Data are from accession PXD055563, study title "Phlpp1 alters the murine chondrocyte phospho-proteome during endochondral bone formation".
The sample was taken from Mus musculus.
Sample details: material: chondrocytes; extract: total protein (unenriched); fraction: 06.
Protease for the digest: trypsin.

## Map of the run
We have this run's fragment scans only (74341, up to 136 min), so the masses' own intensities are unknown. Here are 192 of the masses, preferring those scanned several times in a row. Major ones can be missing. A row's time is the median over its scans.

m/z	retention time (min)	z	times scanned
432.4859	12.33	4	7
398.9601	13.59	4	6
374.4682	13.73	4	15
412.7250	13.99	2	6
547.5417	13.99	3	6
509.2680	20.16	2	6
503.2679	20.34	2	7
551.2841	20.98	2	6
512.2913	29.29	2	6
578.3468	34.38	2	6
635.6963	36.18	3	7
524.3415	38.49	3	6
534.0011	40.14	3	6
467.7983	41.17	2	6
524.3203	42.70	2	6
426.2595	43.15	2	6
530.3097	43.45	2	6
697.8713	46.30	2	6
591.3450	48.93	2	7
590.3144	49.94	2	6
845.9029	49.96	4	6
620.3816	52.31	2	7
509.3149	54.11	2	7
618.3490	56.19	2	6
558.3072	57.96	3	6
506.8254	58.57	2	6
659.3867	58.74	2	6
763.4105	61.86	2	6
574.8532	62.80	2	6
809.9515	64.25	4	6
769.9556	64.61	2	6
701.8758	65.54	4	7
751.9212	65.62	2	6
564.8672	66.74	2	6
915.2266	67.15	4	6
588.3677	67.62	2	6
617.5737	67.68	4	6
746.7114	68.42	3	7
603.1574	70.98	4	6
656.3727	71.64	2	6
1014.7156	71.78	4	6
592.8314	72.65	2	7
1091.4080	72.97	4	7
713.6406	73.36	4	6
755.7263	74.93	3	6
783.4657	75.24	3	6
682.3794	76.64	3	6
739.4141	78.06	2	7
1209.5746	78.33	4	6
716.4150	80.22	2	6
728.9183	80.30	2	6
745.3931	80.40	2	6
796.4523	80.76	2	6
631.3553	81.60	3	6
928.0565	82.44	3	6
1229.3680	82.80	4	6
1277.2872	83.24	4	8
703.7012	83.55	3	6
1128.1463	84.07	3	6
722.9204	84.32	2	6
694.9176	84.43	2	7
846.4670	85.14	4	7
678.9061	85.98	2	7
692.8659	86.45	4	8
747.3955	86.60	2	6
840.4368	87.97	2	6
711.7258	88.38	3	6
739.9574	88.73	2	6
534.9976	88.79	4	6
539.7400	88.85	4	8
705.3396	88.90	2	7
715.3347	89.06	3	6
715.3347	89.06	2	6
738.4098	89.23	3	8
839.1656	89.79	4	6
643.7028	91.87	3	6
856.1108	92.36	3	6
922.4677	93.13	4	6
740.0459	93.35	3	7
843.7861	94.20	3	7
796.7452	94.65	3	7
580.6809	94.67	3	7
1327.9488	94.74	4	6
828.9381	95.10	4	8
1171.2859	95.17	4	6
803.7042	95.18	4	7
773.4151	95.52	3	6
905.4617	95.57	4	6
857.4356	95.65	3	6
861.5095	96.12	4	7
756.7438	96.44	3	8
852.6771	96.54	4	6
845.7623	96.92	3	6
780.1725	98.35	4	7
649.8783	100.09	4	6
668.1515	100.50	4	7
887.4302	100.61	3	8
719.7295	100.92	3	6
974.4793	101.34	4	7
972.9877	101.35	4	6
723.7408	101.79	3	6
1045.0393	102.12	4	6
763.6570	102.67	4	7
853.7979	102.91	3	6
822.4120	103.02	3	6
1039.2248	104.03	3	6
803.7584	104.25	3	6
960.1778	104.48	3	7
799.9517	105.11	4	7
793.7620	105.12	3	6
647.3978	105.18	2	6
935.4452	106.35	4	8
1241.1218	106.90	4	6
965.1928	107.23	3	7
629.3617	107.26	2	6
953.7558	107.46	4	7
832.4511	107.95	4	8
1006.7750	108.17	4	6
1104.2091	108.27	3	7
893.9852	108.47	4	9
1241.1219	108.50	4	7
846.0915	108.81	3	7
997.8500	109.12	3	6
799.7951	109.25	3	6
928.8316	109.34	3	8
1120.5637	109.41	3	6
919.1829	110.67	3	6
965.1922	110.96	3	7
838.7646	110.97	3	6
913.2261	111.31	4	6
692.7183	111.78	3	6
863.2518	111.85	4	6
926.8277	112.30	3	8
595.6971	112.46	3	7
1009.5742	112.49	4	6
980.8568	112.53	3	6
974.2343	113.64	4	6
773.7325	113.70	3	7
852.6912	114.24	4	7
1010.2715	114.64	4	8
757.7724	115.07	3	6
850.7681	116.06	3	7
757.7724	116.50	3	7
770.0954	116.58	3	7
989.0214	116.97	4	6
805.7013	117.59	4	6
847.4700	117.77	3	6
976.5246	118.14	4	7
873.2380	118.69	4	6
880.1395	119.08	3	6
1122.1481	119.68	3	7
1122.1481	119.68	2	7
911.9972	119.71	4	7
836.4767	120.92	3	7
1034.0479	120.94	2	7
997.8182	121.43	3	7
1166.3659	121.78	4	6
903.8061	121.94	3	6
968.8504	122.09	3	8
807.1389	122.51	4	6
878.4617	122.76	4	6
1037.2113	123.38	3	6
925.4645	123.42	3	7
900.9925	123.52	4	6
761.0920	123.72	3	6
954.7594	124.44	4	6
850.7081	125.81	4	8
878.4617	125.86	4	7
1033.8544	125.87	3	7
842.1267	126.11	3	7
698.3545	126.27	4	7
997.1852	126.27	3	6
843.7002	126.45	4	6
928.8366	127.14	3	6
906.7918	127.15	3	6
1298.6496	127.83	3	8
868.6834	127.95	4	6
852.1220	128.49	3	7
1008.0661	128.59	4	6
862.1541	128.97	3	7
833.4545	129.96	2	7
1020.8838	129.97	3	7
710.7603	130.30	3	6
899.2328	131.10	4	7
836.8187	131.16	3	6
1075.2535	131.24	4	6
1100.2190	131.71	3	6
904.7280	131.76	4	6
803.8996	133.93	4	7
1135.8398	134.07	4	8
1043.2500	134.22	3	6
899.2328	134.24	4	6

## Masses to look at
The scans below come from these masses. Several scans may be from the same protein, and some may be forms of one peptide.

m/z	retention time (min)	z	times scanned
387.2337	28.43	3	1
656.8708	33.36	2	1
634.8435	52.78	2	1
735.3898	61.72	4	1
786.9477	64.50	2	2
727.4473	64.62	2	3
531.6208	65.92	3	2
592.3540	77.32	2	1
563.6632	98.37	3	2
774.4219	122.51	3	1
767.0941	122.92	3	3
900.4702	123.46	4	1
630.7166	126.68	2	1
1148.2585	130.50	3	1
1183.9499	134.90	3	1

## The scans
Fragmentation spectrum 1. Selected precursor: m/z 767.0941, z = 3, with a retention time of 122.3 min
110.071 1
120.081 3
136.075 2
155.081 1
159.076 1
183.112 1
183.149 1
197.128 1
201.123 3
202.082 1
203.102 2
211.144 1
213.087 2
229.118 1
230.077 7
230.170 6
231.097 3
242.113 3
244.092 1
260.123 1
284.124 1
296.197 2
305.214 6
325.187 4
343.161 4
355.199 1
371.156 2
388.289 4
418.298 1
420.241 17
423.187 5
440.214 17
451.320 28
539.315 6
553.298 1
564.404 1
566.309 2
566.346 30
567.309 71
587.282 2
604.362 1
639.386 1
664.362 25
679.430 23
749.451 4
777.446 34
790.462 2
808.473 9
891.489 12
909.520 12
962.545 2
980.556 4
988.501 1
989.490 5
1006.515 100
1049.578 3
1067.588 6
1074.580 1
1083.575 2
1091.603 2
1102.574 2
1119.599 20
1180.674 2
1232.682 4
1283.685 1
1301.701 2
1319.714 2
Call: [TMTpro]-DFPLNDLLSATELDK[TMTpro]
How sure: 99%
Other possibilities: none close
From: Cytoplasmic dynein 1 heavy chain 1 (Dync1h1, Q9JHU4)
Explained peaks:
451.32,y1
566.35,y2
679.43,y3
808.47,y4
909.52,y5
980.56,y6
1067.59,y7
1180.67,y8
420.24,b1
567.31,b2
664.36,b3
777.45,b4
891.49,b5
1006.52,b6
1119.60,b7
1232.68,b8
1319.71,b9
790.46,y4-H2O
962.55,y6-H2O
1049.58,y7-H2O
988.50,b6-H2O
989.49,b6-NH3
1102.57,b7-NH3
1301.70,b9-H2O
539.32,a2
749.45,a4
1091.60,a7
159.08,int SA
183.11,int LS-H2O
183.15,int PL-CO
201.12,int LS
202.08,int ND-CO
203.10,int TE-CO
211.14,int PL
213.09,int TE-H2O
229.12,int DL
230.08,int ND
231.10,int TE
242.11,int SAT-H2O
260.12,int SAT
325.19,int PLN
343.16,int LND
440.21,int PLND
553.30,int PLNDL
120.08,imm F
305.21,whole tag

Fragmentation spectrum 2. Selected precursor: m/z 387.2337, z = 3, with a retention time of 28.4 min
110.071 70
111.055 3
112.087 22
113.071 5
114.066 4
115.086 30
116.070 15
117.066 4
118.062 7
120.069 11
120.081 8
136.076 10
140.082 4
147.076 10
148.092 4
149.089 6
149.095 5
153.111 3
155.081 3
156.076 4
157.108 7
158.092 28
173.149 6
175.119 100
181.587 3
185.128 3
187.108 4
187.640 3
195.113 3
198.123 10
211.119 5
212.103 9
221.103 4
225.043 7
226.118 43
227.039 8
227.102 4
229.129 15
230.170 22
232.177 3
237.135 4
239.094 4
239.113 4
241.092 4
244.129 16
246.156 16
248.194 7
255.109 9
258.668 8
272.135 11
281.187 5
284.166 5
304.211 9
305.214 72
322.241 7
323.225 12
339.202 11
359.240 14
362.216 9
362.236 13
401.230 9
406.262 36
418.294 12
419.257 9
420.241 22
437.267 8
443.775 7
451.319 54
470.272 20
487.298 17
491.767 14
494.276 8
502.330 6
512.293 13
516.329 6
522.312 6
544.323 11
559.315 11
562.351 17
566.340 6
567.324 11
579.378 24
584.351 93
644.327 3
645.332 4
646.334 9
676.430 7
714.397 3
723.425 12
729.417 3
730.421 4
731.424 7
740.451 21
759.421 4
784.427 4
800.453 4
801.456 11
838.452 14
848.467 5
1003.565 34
Call: [TMTpro]-DRPQIAR
How sure: 99%
Other possibilities: none close
From: Nipped-B-like protein (Nipbl, Q6KCD5)
Explained peaks:
175.12,y1
246.16,y2
359.24,y3
487.30,y4
584.35,y5
740.45,y6
420.24,b1
801.46,b4
401.23,b4++
157.11,y1-H2O
158.09,y1-NH3
229.13,y2-NH3
470.27,y4-NH3
567.32,y5-NH3
284.17,y5-NH3++
723.43,y6-NH3
362.22,y6-NH3++
559.32,b2-NH3
784.43,b4-NH3
339.20,int PQI
112.09,imm R-NH3
305.21,whole tag

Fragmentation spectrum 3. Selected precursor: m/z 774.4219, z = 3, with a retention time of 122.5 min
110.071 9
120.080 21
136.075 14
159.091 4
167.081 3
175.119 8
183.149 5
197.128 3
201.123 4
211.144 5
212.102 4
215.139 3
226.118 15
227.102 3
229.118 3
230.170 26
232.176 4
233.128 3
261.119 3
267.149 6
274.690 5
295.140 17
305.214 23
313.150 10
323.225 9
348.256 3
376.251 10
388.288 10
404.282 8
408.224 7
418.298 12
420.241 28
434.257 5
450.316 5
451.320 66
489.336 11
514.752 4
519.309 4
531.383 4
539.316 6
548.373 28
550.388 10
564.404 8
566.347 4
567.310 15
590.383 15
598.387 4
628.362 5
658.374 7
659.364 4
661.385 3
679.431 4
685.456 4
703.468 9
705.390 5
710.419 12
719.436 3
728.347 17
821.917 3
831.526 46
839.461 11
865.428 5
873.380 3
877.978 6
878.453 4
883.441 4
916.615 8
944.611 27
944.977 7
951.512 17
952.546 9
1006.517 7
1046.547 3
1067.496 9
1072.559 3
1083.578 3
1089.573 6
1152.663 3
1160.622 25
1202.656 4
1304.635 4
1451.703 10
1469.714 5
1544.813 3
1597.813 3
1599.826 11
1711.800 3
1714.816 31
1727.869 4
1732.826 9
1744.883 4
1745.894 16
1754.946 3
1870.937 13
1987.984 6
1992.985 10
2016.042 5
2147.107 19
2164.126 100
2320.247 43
Relative to scan 1, this peptide measures about 21.98 Da heavier. Shared peaks include scan 1's b1, b2, b6, y1, y2 and y3. Moved by the same mass: scan 1's y7 to 1089.57, y8 to 1202.66.
Call: [TMTpro]-DFPLNDLLSATELDK[TMTpro] and a sodium ion in place of a proton (+21.982 Da), position not fixed by the fragments
How sure: 90%
Other possibilities: none close
From: Cytoplasmic dynein 1 heavy chain 1 (Dync1h1, Q9JHU4)
Explained peaks:
451.32,y1
566.35,y2
679.43,y3
1089.57,y7
1202.66,y8
658.37,y9++
1544.81,y11
1754.95,y13
877.98,y13++
951.51,y14++
420.24,b1
567.31,b2
1006.52,b6
1870.94,b14
539.32,a2
120.08,imm F
305.21,whole tag

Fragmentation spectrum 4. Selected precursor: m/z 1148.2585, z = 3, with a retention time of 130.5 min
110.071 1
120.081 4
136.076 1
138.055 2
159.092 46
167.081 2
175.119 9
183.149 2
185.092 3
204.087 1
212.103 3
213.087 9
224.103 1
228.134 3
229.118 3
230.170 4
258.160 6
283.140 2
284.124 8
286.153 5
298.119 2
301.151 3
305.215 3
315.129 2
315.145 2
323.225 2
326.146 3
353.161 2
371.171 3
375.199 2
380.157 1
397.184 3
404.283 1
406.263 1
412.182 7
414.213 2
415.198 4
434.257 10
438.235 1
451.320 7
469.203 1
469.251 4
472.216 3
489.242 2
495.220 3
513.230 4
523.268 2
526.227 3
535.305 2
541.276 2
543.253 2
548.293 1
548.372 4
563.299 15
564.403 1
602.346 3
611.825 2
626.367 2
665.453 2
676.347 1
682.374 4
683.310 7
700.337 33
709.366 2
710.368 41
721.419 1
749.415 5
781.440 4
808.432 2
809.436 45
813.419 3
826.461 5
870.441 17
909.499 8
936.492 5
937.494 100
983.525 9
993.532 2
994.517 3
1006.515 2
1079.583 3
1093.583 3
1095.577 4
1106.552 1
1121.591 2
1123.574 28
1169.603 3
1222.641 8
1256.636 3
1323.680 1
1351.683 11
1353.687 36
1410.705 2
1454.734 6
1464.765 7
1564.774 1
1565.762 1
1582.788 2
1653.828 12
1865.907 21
Call: [TMTpro]-EEFVQWVELLPDAQTPSWLGLPNNAER
How sure: 99%
Other possibilities: none close
From: Cytoplasmic dynein 1 heavy chain 1 (Dync1h1, Q9JHU4)
Explained peaks:
175.12,y1
375.20,y3
489.24,y4
700.34,y6
813.42,y7
870.44,y8
983.53,y9
1169.60,y10
1256.64,y11
1353.69,y12
1454.73,y13
1582.79,y14
1653.83,y15
1865.91,y17
434.26,b1
563.30,b2
710.37,b3
809.44,b4
937.49,b5
1123.57,b6
1222.64,b7
1351.68,b8
1464.77,b9
286.15,y2-H2O
472.22,y4-NH3
683.31,y6-NH3
1564.77,y14-H2O
1565.76,y14-NH3
1106.55,b6-NH3
406.26,a1
535.31,a2
682.37,a3
781.44,a4
909.50,a5
1095.58,a6
1323.68,a8
167.08,int PS-H2O
185.09,int PS
212.10,int PN
213.09,int PD
228.13,int VQ
229.12,int VE
283.14,int AQT-H2O
284.12,int PDA
301.15,int AQT
315.13,int DAQ
315.15,int QW
326.15,int PNN
353.16,int PSW-H2O
371.17,int PSW
397.18,int PNNA
412.18,int PDAQ
414.21,int VQW
415.20,int WVE
513.23,int PDAQT
526.23,int PNNAE
541.28,int PSWLG
543.25,int QWVE
120.08,imm F
159.09,imm W
305.22,whole tag

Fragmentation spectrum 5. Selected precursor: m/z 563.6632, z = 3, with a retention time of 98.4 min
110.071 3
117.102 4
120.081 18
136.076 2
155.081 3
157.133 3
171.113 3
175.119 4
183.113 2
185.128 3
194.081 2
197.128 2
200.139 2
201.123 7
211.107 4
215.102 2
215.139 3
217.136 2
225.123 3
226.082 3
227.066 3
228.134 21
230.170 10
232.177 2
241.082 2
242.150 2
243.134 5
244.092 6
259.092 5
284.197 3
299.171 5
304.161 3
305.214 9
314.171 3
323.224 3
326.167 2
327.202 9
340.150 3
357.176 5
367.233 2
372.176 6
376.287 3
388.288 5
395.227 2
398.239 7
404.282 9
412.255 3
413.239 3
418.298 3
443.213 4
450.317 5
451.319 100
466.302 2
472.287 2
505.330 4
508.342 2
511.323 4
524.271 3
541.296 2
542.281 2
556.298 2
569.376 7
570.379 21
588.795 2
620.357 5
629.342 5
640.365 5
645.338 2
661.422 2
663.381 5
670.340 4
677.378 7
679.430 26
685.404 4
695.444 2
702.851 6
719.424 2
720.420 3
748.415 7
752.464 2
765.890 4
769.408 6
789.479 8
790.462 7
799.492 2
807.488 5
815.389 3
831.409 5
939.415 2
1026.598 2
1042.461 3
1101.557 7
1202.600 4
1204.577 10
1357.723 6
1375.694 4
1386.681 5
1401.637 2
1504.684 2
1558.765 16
Call: VQVALEELQDLK[TMTpro]
How sure: 99%
Other possibilities: none close
From: Cytoplasmic dynein 1 heavy chain 1 (Dync1h1, Q9JHU4)
Explained peaks:
451.32,y1
679.43,y3
807.49,y4
228.13,b2
327.20,b3
398.24,b4
511.32,b5
640.37,b6
769.41,b7
661.42,y3-H2O
789.48,y4-H2O
790.46,y4-NH3
211.11,b2-NH3
200.14,a2
284.20,int VAL
299.17,int QVA
314.17,int ALE
357.18,int LQD
372.18,int LEE
412.26,int QVAL
413.24,int VALE
443.21,int ALEE
305.21,whole tag

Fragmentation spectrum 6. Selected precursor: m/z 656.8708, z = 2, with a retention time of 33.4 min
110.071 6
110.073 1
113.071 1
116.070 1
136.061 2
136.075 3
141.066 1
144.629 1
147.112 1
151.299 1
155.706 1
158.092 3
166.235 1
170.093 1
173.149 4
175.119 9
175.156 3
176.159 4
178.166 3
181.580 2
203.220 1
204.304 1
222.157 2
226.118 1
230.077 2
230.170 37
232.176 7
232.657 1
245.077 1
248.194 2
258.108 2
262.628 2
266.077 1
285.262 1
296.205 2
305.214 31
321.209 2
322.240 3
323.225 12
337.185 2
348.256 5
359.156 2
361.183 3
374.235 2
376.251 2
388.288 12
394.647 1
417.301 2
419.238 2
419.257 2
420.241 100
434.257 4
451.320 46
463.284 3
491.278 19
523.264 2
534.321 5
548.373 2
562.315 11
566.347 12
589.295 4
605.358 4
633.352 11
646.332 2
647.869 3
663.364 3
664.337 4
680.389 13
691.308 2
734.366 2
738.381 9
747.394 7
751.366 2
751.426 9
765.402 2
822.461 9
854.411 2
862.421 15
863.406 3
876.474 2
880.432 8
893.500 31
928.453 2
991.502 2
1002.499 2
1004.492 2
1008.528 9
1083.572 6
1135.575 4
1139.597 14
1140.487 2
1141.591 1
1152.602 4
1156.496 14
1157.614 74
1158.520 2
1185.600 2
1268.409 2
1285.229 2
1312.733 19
Call: [TMTpro]-N[Deamidated]AAANDK[TMTpro]
How sure: 99%
Other possibilities: none close
From: Cytoplasmic dynein 1 heavy chain 1 (Dync1h1, Q9JHU4)
Explained peaks:
451.32,y1
566.35,y2
680.39,y3
751.43,y4
822.46,y5
893.50,y6
420.24,b1
491.28,b2
562.32,b3
633.35,b4
747.39,b5
862.42,b6
663.36,y3-NH3
876.47,y6-NH3
463.28,a2
534.32,a3
605.36,a4
647.87,prec-H2O++
1312.73,prec
230.08,int ND
305.21,whole tag

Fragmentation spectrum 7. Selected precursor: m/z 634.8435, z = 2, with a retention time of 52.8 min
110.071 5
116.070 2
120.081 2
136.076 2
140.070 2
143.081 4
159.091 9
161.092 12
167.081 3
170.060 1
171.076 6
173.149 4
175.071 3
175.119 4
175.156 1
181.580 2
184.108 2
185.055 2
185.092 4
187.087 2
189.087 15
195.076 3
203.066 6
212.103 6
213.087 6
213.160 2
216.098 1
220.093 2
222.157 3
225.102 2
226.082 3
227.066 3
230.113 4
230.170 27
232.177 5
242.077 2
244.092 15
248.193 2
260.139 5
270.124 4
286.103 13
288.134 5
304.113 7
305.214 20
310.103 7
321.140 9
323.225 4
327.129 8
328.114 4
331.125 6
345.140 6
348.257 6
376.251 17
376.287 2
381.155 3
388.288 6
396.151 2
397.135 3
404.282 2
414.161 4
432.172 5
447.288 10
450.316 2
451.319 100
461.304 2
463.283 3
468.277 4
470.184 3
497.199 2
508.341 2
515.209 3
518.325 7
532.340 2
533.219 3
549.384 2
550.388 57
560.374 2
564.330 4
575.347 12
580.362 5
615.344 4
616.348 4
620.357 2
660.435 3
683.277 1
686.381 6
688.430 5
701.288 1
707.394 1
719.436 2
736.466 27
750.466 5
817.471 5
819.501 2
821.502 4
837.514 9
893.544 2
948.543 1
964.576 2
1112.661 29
Call: TSDQTWVK[TMTpro]
How sure: 99%
Other possibilities: none close
From: Cytoplasmic dynein 1 heavy chain 1 (Dync1h1, Q9JHU4)
Explained peaks:
451.32,y1
550.39,y2
736.47,y3
837.51,y4
189.09,b2
304.11,b3
432.17,b4
533.22,b5
719.44,y3-NH3
819.50,y4-H2O
948.54,y5-NH3
171.08,b2-H2O
286.10,b3-H2O
414.16,b4-H2O
515.21,b5-H2O
701.29,b6-H2O
161.09,a2
175.07,int SD-CO
185.06,int SD-H2O
203.07,int SD
212.10,int QT-H2O
216.10,int DQ-CO
230.11,int QT
244.09,int DQ
260.14,int TW-CO
270.12,int TW-H2O
288.13,int TW
327.13,int DQT-H2O
331.13,int SDQ
345.14,int DQT
159.09,imm W
305.21,whole tag

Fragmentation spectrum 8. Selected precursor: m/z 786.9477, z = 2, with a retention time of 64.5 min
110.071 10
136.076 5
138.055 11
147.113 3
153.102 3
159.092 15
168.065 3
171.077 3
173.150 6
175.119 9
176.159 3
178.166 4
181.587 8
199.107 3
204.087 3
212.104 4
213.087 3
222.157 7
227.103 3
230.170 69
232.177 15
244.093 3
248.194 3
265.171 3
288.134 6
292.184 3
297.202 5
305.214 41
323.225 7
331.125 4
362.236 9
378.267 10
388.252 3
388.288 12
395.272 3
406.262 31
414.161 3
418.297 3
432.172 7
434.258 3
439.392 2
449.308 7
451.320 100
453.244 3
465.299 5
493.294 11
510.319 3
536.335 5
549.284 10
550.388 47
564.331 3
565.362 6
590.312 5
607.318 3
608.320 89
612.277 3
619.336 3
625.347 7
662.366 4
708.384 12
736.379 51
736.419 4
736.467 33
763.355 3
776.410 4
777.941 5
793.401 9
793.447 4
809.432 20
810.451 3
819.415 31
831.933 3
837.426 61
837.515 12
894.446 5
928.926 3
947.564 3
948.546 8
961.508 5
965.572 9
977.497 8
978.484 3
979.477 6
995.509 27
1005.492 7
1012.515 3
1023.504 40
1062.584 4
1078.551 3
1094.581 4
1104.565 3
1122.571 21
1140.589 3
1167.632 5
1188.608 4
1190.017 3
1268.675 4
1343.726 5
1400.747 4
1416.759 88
Against scan 7, this peptide measures about 304.21 Da heavier. Shared peaks include that scan's y1, y2, y3 and y4. Moved by the same mass: that scan's b2 to 493.29, b3 to 608.32, b4 to 736.38, b5 to 837.43.
Call: [TMTpro]-TSDQTWVK[TMTpro]
How sure: 99%
Other possibilities: none close
From: Cytoplasmic dynein 1 heavy chain 1 (Dync1h1, Q9JHU4)
Explained peaks:
451.32,y1
550.39,y2
736.47,y3
837.52,y4
965.57,y5
1167.63,y7
406.26,b1
493.29,b2
608.32,b3
736.38,b4
837.43,b5
1023.50,b6
1122.57,b7
947.56,y5-H2O
948.55,y5-NH3
1062.58,y6-H2O
590.31,b3-H2O
819.42,b5-H2O
1005.49,b6-H2O
1104.57,b7-H2O
378.27,a1
465.30,a2
708.38,a4
809.43,a5
995.51,a6
1094.58,a7
777.94,prec-H2O++
244.09,int DQ
288.13,int TW
331.13,int SDQ
432.17,int SDQT
159.09,imm W
305.21,whole tag

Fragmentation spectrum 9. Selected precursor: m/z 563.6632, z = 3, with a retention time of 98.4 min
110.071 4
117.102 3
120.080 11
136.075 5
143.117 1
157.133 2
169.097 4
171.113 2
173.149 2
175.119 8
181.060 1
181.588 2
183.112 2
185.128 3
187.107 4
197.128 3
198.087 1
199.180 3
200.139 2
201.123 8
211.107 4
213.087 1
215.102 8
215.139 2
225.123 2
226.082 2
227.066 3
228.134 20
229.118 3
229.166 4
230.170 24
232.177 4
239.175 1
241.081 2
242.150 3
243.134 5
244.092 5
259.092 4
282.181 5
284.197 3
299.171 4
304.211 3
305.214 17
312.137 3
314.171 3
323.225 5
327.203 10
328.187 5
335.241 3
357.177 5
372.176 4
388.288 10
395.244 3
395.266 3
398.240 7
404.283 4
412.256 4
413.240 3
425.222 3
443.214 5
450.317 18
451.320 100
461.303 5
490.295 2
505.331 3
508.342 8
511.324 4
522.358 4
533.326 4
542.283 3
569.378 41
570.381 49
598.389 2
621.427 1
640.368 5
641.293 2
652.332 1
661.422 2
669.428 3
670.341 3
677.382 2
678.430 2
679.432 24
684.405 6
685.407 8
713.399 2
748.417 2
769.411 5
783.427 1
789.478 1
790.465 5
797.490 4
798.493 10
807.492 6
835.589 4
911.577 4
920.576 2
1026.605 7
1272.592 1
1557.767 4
The same precursor as scan 5 and at about the same time. The peaks in common include scan 5's b3, b4, b5, b6, b7, y1, y3 and y4.
Call: VQVALEELQDLK[TMTpro]
How sure: 99%
Other possibilities: none close
From: Cytoplasmic dynein 1 heavy chain 1 (Dync1h1, Q9JHU4)
Explained peaks:
451.32,y1
679.43,y3
807.49,y4
920.58,y5
228.13,b2
327.20,b3
398.24,b4
511.32,b5
640.37,b6
769.41,b7
661.42,y3-H2O
789.48,y4-H2O
790.47,y4-NH3
395.24,y4-H2O++
211.11,b2-NH3
200.14,a2
284.20,int VAL
299.17,int QVA
314.17,int ALE
357.18,int LQD
372.18,int LEE
412.26,int QVAL
413.24,int VALE
443.21,int ALEE
305.21,whole tag

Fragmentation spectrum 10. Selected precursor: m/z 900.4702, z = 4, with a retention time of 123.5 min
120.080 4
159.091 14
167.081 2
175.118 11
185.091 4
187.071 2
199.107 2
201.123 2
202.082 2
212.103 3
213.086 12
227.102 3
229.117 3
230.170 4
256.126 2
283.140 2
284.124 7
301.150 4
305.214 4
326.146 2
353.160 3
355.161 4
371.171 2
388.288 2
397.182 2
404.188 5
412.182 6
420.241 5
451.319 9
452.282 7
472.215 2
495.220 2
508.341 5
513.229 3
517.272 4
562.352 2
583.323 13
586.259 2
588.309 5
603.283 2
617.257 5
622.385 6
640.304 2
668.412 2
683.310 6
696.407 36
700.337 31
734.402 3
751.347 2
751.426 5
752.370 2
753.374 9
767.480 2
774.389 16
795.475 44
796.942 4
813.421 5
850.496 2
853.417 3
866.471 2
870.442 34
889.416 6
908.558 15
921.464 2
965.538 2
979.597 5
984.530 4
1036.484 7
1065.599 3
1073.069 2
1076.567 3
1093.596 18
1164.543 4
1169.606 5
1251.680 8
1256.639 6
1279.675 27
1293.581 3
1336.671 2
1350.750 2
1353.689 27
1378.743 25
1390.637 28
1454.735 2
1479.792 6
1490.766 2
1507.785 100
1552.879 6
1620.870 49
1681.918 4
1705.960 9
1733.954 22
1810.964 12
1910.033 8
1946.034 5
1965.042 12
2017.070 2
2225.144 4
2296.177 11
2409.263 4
Against scan 4, the neutral mass is about 156.10 Da heavier. Recurring here: that scan's y1, y6, y7, y8, y10, y11, y12 and y13. Shifted by that mass: scan 4's b3 to 866.47 (b4 here), b4 to 965.54 (b5 here), b5 to 1093.60 (b6 here), b6 to 1279.68 (b7 here), b7 to 1378.74 (b8 here).
Call: [TMTpro]-REEFVQWVELLPDAQTPSWLGLPNNAER
How sure: 99%
Other possibilities: none close
From: Cytoplasmic dynein 1 heavy chain 1 (Dync1h1, Q9JHU4)
Explained peaks:
175.12,y1
603.28,y5
700.34,y6
813.42,y7
870.44,y8
1169.61,y10
1256.64,y11
1353.69,y12
1454.74,y13
866.47,b4
965.54,b5
1093.60,b6
1279.68,b7
1378.74,b8
1507.79,b9
1620.87,b10
1733.95,b11
1946.03,b13
2017.07,b14
1073.07,b15++
472.22,y4-NH3
586.26,y5-NH3
683.31,y6-NH3
853.42,y8-NH3
1336.67,y12-NH3
1076.57,b6-NH3
1490.77,b9-NH3
1065.60,a6
1251.68,a7
1350.75,a8
1479.79,a9
1705.96,a11
167.08,int PS-H2O
185.09,int PS
187.07,int DA
199.11,int TP
201.12,int VE-CO
212.10,int PN
213.09,int PD
229.12,int VE
283.14,int AQT-H2O
284.12,int PDA
301.15,int AQT
326.15,int PNN
353.16,int PSW-H2O
371.17,int PSW
397.18,int PNNA
412.18,int PDAQ
513.23,int PDAQT
120.08,imm F
159.09,imm W
305.21,whole tag
Apparently also in the isolation window: [TMTpro]-FMLVLASNQPEQFDWAINDR [z=3] - y3 404.19, y4 517.27, b2 583.32, y5 588.31, b3 696.41, y6 774.39, b4 795.48, y7 889.42, b5 908.56, b6 979.60, y8 1036.48, y9 1164.54, y10 1293.58, y11 1390.64

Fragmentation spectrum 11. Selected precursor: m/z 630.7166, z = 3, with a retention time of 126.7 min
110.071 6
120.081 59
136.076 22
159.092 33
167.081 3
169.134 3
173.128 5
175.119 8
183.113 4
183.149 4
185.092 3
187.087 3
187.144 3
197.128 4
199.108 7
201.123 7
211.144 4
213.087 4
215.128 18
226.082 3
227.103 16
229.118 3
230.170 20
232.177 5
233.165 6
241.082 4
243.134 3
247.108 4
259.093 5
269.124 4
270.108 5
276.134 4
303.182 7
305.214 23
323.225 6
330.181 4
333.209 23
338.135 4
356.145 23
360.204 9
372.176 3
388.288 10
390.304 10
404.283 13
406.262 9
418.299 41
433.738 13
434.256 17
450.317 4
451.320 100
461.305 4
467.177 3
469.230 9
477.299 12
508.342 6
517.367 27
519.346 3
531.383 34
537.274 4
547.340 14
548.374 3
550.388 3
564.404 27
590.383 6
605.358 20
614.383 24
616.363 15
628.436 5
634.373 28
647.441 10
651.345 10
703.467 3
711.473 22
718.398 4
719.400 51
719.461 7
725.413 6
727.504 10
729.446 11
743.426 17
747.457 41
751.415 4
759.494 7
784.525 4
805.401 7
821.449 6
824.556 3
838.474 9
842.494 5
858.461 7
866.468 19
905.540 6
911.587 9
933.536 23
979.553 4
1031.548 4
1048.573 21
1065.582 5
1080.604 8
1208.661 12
Call: [TMTpro]-TAQNFLSIFLK[TMTpro]
How sure: 99%
Other possibilities: none close
From: Nipped-B-like protein (Nipbl, Q6KCD5)
Explained peaks:
451.32,y1
564.40,y2
711.47,y3
824.56,y4
911.59,y5
406.26,b1
477.30,b2
605.36,b3
719.40,b4
866.47,b5
979.55,b6
1048.57,b7-H2O
838.47,a5
120.08,imm F
305.21,whole tag

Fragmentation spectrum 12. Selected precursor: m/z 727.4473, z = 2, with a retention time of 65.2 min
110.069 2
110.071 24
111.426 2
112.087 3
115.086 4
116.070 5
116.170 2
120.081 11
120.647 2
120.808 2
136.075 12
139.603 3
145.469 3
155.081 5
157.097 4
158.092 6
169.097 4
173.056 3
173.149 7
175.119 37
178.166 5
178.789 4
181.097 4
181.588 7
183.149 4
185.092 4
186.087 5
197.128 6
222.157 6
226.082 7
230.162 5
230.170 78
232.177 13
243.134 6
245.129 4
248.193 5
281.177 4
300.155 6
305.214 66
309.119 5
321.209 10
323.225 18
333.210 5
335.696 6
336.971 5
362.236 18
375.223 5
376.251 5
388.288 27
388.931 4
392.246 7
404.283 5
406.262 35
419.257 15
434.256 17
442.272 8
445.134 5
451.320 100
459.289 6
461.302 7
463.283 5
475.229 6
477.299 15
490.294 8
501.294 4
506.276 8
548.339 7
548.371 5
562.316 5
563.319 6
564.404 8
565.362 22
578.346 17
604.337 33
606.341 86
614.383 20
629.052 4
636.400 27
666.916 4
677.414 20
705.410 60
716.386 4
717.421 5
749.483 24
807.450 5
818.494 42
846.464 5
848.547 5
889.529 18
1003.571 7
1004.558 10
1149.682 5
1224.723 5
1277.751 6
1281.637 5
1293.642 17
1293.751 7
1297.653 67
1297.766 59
Call: [TMTpro]-TAEVLANK[TMTpro]
How sure: 99%
Other possibilities: none close
From: Cytoplasmic dynein 1 heavy chain 1 (Dync1h1, Q9JHU4)
Explained peaks:
451.32,y1
565.36,y2
636.40,y3
749.48,y4
848.55,y5
406.26,b1
477.30,b2
606.34,b3
705.41,b4
818.49,b5
889.53,b6
1003.57,b7
548.34,y2-NH3
459.29,b2-H2O
578.35,a3
677.41,a4
300.16,int AEV
305.21,whole tag

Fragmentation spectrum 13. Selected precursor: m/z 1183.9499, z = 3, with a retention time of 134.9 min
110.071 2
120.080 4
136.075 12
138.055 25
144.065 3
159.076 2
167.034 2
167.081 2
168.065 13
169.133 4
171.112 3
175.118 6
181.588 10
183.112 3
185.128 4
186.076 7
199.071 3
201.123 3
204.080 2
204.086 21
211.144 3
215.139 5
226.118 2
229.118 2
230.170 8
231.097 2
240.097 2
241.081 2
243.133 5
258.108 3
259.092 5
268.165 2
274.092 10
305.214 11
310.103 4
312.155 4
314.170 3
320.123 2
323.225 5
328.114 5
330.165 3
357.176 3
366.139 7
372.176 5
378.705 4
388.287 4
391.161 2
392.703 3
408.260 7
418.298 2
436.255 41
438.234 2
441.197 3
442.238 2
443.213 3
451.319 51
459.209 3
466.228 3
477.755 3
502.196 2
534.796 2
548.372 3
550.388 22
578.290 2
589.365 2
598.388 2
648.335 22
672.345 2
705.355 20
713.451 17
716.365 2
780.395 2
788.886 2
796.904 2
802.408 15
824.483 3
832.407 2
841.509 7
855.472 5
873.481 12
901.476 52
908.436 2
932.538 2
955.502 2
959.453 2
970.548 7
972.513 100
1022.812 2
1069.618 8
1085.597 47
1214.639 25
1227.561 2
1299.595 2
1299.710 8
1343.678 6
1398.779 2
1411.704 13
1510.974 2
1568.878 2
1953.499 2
Call: [TMTpro]-MPDGPVALEESYSAVMGIVTEVEQYVK[TMTpro]
How sure: 99%
Other possibilities: none close
From: Cytoplasmic dynein 1 heavy chain 1 (Dync1h1, Q9JHU4)
Explained peaks:
451.32,y1
550.39,y2
713.45,y3
841.51,y4
970.55,y5
1069.62,y6
1299.71,y8
1398.78,y9
1568.88,y11
436.26,b1
648.34,b3
705.36,b4
802.41,b5
901.48,b6
972.51,b7
1085.60,b8
1214.64,b9
1343.68,b10
824.48,y4-NH3
408.26,a1
873.48,a6
159.08,int SA
171.11,int VA
183.11,int VT-H2O
185.13,int AL
201.12,int VT
215.14,int LE-CO
229.12,int EV
231.10,int TE
240.10,int EQ-H2O
241.08,int EE-H2O
243.13,int LE
258.11,int EQ
259.09,int EE
268.17,int PVA
312.16,int VTE-H2O
314.17,int ALE
330.17,int VTE
357.18,int VEQ
372.18,int LEE
443.21,int ALEE
459.21,int LEES
466.23,int PDGPV
136.08,imm Y
305.21,whole tag

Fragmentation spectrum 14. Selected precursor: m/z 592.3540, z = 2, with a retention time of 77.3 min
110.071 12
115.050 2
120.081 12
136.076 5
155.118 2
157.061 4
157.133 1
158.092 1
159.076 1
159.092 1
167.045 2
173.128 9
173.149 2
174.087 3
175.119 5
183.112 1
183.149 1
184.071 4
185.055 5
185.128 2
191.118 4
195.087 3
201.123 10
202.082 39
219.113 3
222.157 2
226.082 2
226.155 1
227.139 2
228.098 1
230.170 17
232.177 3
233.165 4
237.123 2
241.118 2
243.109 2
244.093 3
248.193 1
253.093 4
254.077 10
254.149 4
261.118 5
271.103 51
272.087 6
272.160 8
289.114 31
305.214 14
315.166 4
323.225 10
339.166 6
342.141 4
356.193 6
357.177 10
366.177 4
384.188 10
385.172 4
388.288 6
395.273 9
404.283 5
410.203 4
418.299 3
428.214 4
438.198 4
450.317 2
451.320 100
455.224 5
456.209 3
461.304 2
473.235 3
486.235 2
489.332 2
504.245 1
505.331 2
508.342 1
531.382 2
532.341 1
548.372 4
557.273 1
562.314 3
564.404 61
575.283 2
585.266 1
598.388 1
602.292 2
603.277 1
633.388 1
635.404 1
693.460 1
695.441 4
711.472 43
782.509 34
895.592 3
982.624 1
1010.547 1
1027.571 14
Call: SNSLAFIK[TMTpro]
How sure: 99%
Other possibilities: none close
From: Cytoplasmic dynein 1 heavy chain 1 (Dync1h1, Q9JHU4)
Explained peaks:
451.32,y1
564.40,y2
711.47,y3
782.51,y4
895.59,y5
982.62,y6
202.08,b2
289.11,b3
473.24,b5
693.46,y3-H2O
184.07,b2-H2O
185.06,b2-NH3
271.10,b3-H2O
272.09,b3-NH3
384.19,b4-H2O
385.17,b4-NH3
455.22,b5-H2O
456.21,b5-NH3
602.29,b6-H2O
603.28,b6-NH3
174.09,a2
261.12,a3
157.13,int LA-CO
173.13,int SL-CO
183.11,int SL-H2O
185.13,int LA
191.12,int AF-CO
201.12,int SL
219.11,int AF
254.15,int SLA-H2O
272.16,int SLA
315.17,int NSL
120.08,imm F
305.21,whole tag

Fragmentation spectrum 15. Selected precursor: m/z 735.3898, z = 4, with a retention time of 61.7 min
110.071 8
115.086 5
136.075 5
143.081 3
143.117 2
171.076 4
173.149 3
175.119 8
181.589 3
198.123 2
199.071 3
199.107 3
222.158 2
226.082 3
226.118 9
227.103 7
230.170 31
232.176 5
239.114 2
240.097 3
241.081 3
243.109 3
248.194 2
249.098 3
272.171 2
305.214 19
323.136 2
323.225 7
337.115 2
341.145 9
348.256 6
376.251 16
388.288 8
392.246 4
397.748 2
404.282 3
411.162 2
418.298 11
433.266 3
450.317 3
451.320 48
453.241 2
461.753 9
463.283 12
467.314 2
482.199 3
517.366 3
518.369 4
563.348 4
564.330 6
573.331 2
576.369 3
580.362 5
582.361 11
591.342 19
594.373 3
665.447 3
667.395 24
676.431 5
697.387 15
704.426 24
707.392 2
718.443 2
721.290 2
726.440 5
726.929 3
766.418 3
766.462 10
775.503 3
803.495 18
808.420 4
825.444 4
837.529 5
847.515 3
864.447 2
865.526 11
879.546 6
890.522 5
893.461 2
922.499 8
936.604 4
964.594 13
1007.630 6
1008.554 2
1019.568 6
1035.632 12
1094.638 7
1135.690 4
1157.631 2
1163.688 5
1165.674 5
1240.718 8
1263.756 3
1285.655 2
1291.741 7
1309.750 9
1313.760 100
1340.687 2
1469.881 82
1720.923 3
Call: VLRPQVTAVAQQNQGEAPEPQDMK[TMTpro]
How sure: 99%
Other possibilities: none close
From: Cytoplasmic dynein 1 heavy chain 1 (Dync1h1, Q9JHU4)
Explained peaks:
451.32,y1
582.36,y2
697.39,y3
825.44,y4
922.50,y5
461.75,y5++
1285.66,y21++
594.37,b5
397.75,b7++
865.53,b8
433.27,b8++
964.59,b9
1035.63,b10
1163.69,b11
1291.74,b12
808.42,y4-NH3
453.24,y5-NH3++
847.52,b8-H2O
837.53,a8
936.60,a9
1007.63,a10
1135.69,a11
1263.76,a12
341.15,int PQD
305.21,whole tag

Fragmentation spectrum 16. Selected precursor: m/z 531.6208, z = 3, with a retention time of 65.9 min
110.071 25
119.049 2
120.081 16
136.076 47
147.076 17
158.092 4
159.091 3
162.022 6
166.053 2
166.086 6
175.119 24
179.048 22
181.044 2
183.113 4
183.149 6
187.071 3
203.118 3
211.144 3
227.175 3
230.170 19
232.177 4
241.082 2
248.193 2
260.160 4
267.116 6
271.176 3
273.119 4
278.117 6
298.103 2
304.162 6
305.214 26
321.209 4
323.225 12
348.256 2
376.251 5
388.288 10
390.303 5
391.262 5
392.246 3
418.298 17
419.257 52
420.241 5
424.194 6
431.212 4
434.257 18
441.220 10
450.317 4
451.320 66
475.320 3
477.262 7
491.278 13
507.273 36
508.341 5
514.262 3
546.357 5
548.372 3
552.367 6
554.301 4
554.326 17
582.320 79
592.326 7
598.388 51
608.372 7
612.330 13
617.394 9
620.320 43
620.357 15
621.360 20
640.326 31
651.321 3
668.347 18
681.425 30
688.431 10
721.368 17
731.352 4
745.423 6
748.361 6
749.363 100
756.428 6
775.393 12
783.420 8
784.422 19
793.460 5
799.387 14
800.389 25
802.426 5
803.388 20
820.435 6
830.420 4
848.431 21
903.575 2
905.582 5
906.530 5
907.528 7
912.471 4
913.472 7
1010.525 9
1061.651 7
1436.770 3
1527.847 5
Call: [TMTpro]-EGEEVM[Oxidation]FK[TMTpro]
How sure: 99%
Other possibilities: none close
From: Cytoplasmic dynein 1 heavy chain 1 (Dync1h1, Q9JHU4)
Explained peaks:
451.32,y1
598.39,y2
745.42,y3
434.26,b1
491.28,b2
620.32,b3
749.36,b4
848.43,b5
681.43,y3-CH4SO
731.35,b4-H2O
830.42,b5-H2O
592.33,a3
721.37,a4
820.44,a5
120.08,imm F
305.21,whole tag

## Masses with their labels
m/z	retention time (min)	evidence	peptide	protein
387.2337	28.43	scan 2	[TMTpro]-DRPQIAR	Nipbl
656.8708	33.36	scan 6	[TMTpro]-N[Deamidated]AAANDK[TMTpro]	Dync1h1
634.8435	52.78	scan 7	TSDQTWVK[TMTpro]	Dync1h1
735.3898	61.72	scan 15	VLRPQVTAVAQQNQGEAPEPQDMK[TMTpro]	Dync1h1
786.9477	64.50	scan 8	[TMTpro]-TSDQTWVK[TMTpro]	Dync1h1
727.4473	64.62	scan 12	[TMTpro]-TAEVLANK[TMTpro]	Dync1h1
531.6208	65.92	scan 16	[TMTpro]-EGEEVM[Oxidation]FK[TMTpro]	Dync1h1
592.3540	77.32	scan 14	SNSLAFIK[TMTpro]	Dync1h1
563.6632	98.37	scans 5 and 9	VQVALEELQDLK[TMTpro]	Dync1h1
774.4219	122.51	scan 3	[TMTpro]-DFPLNDLLSATELDK[TMTpro] and a sodium ion in place of a proton (+21.982 Da), position not fixed by the fragments	Dync1h1
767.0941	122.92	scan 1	[TMTpro]-DFPLNDLLSATELDK[TMTpro]	Dync1h1
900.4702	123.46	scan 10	[TMTpro]-REEFVQWVELLPDAQTPSWLGLPNNAER	Dync1h1
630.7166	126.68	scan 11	[TMTpro]-TAQNFLSIFLK[TMTpro]	Nipbl
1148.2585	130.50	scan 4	[TMTpro]-EEFVQWVELLPDAQTPSWLGLPNNAER	Dync1h1
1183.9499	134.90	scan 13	[TMTpro]-MPDGPVALEESYSAVMGIVTEVEQYVK[TMTpro]	Dync1h1

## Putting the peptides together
- Scans 1, 3, 4, 5, 6, 7, 8, 9, 10, 12, 13, 14, 15 and 16: 11 peptides of Cytoplasmic dynein 1 heavy chain 1 (Dync1h1, Q9JHU4). These scans cover residues 111-118, 336-350, 481-504, 1024-1050, 1317-1328, 1678-1685, 2059-2066, 2693-2700, 3231-3237 and 4300-4327 of its 4644 residues.
- Scans 2 and 11: 2 peptides of Nipped-B-like protein (Nipbl, Q6KCD5). These scans cover residues 1531-1541 and 2714-2720 of its 2798 residues.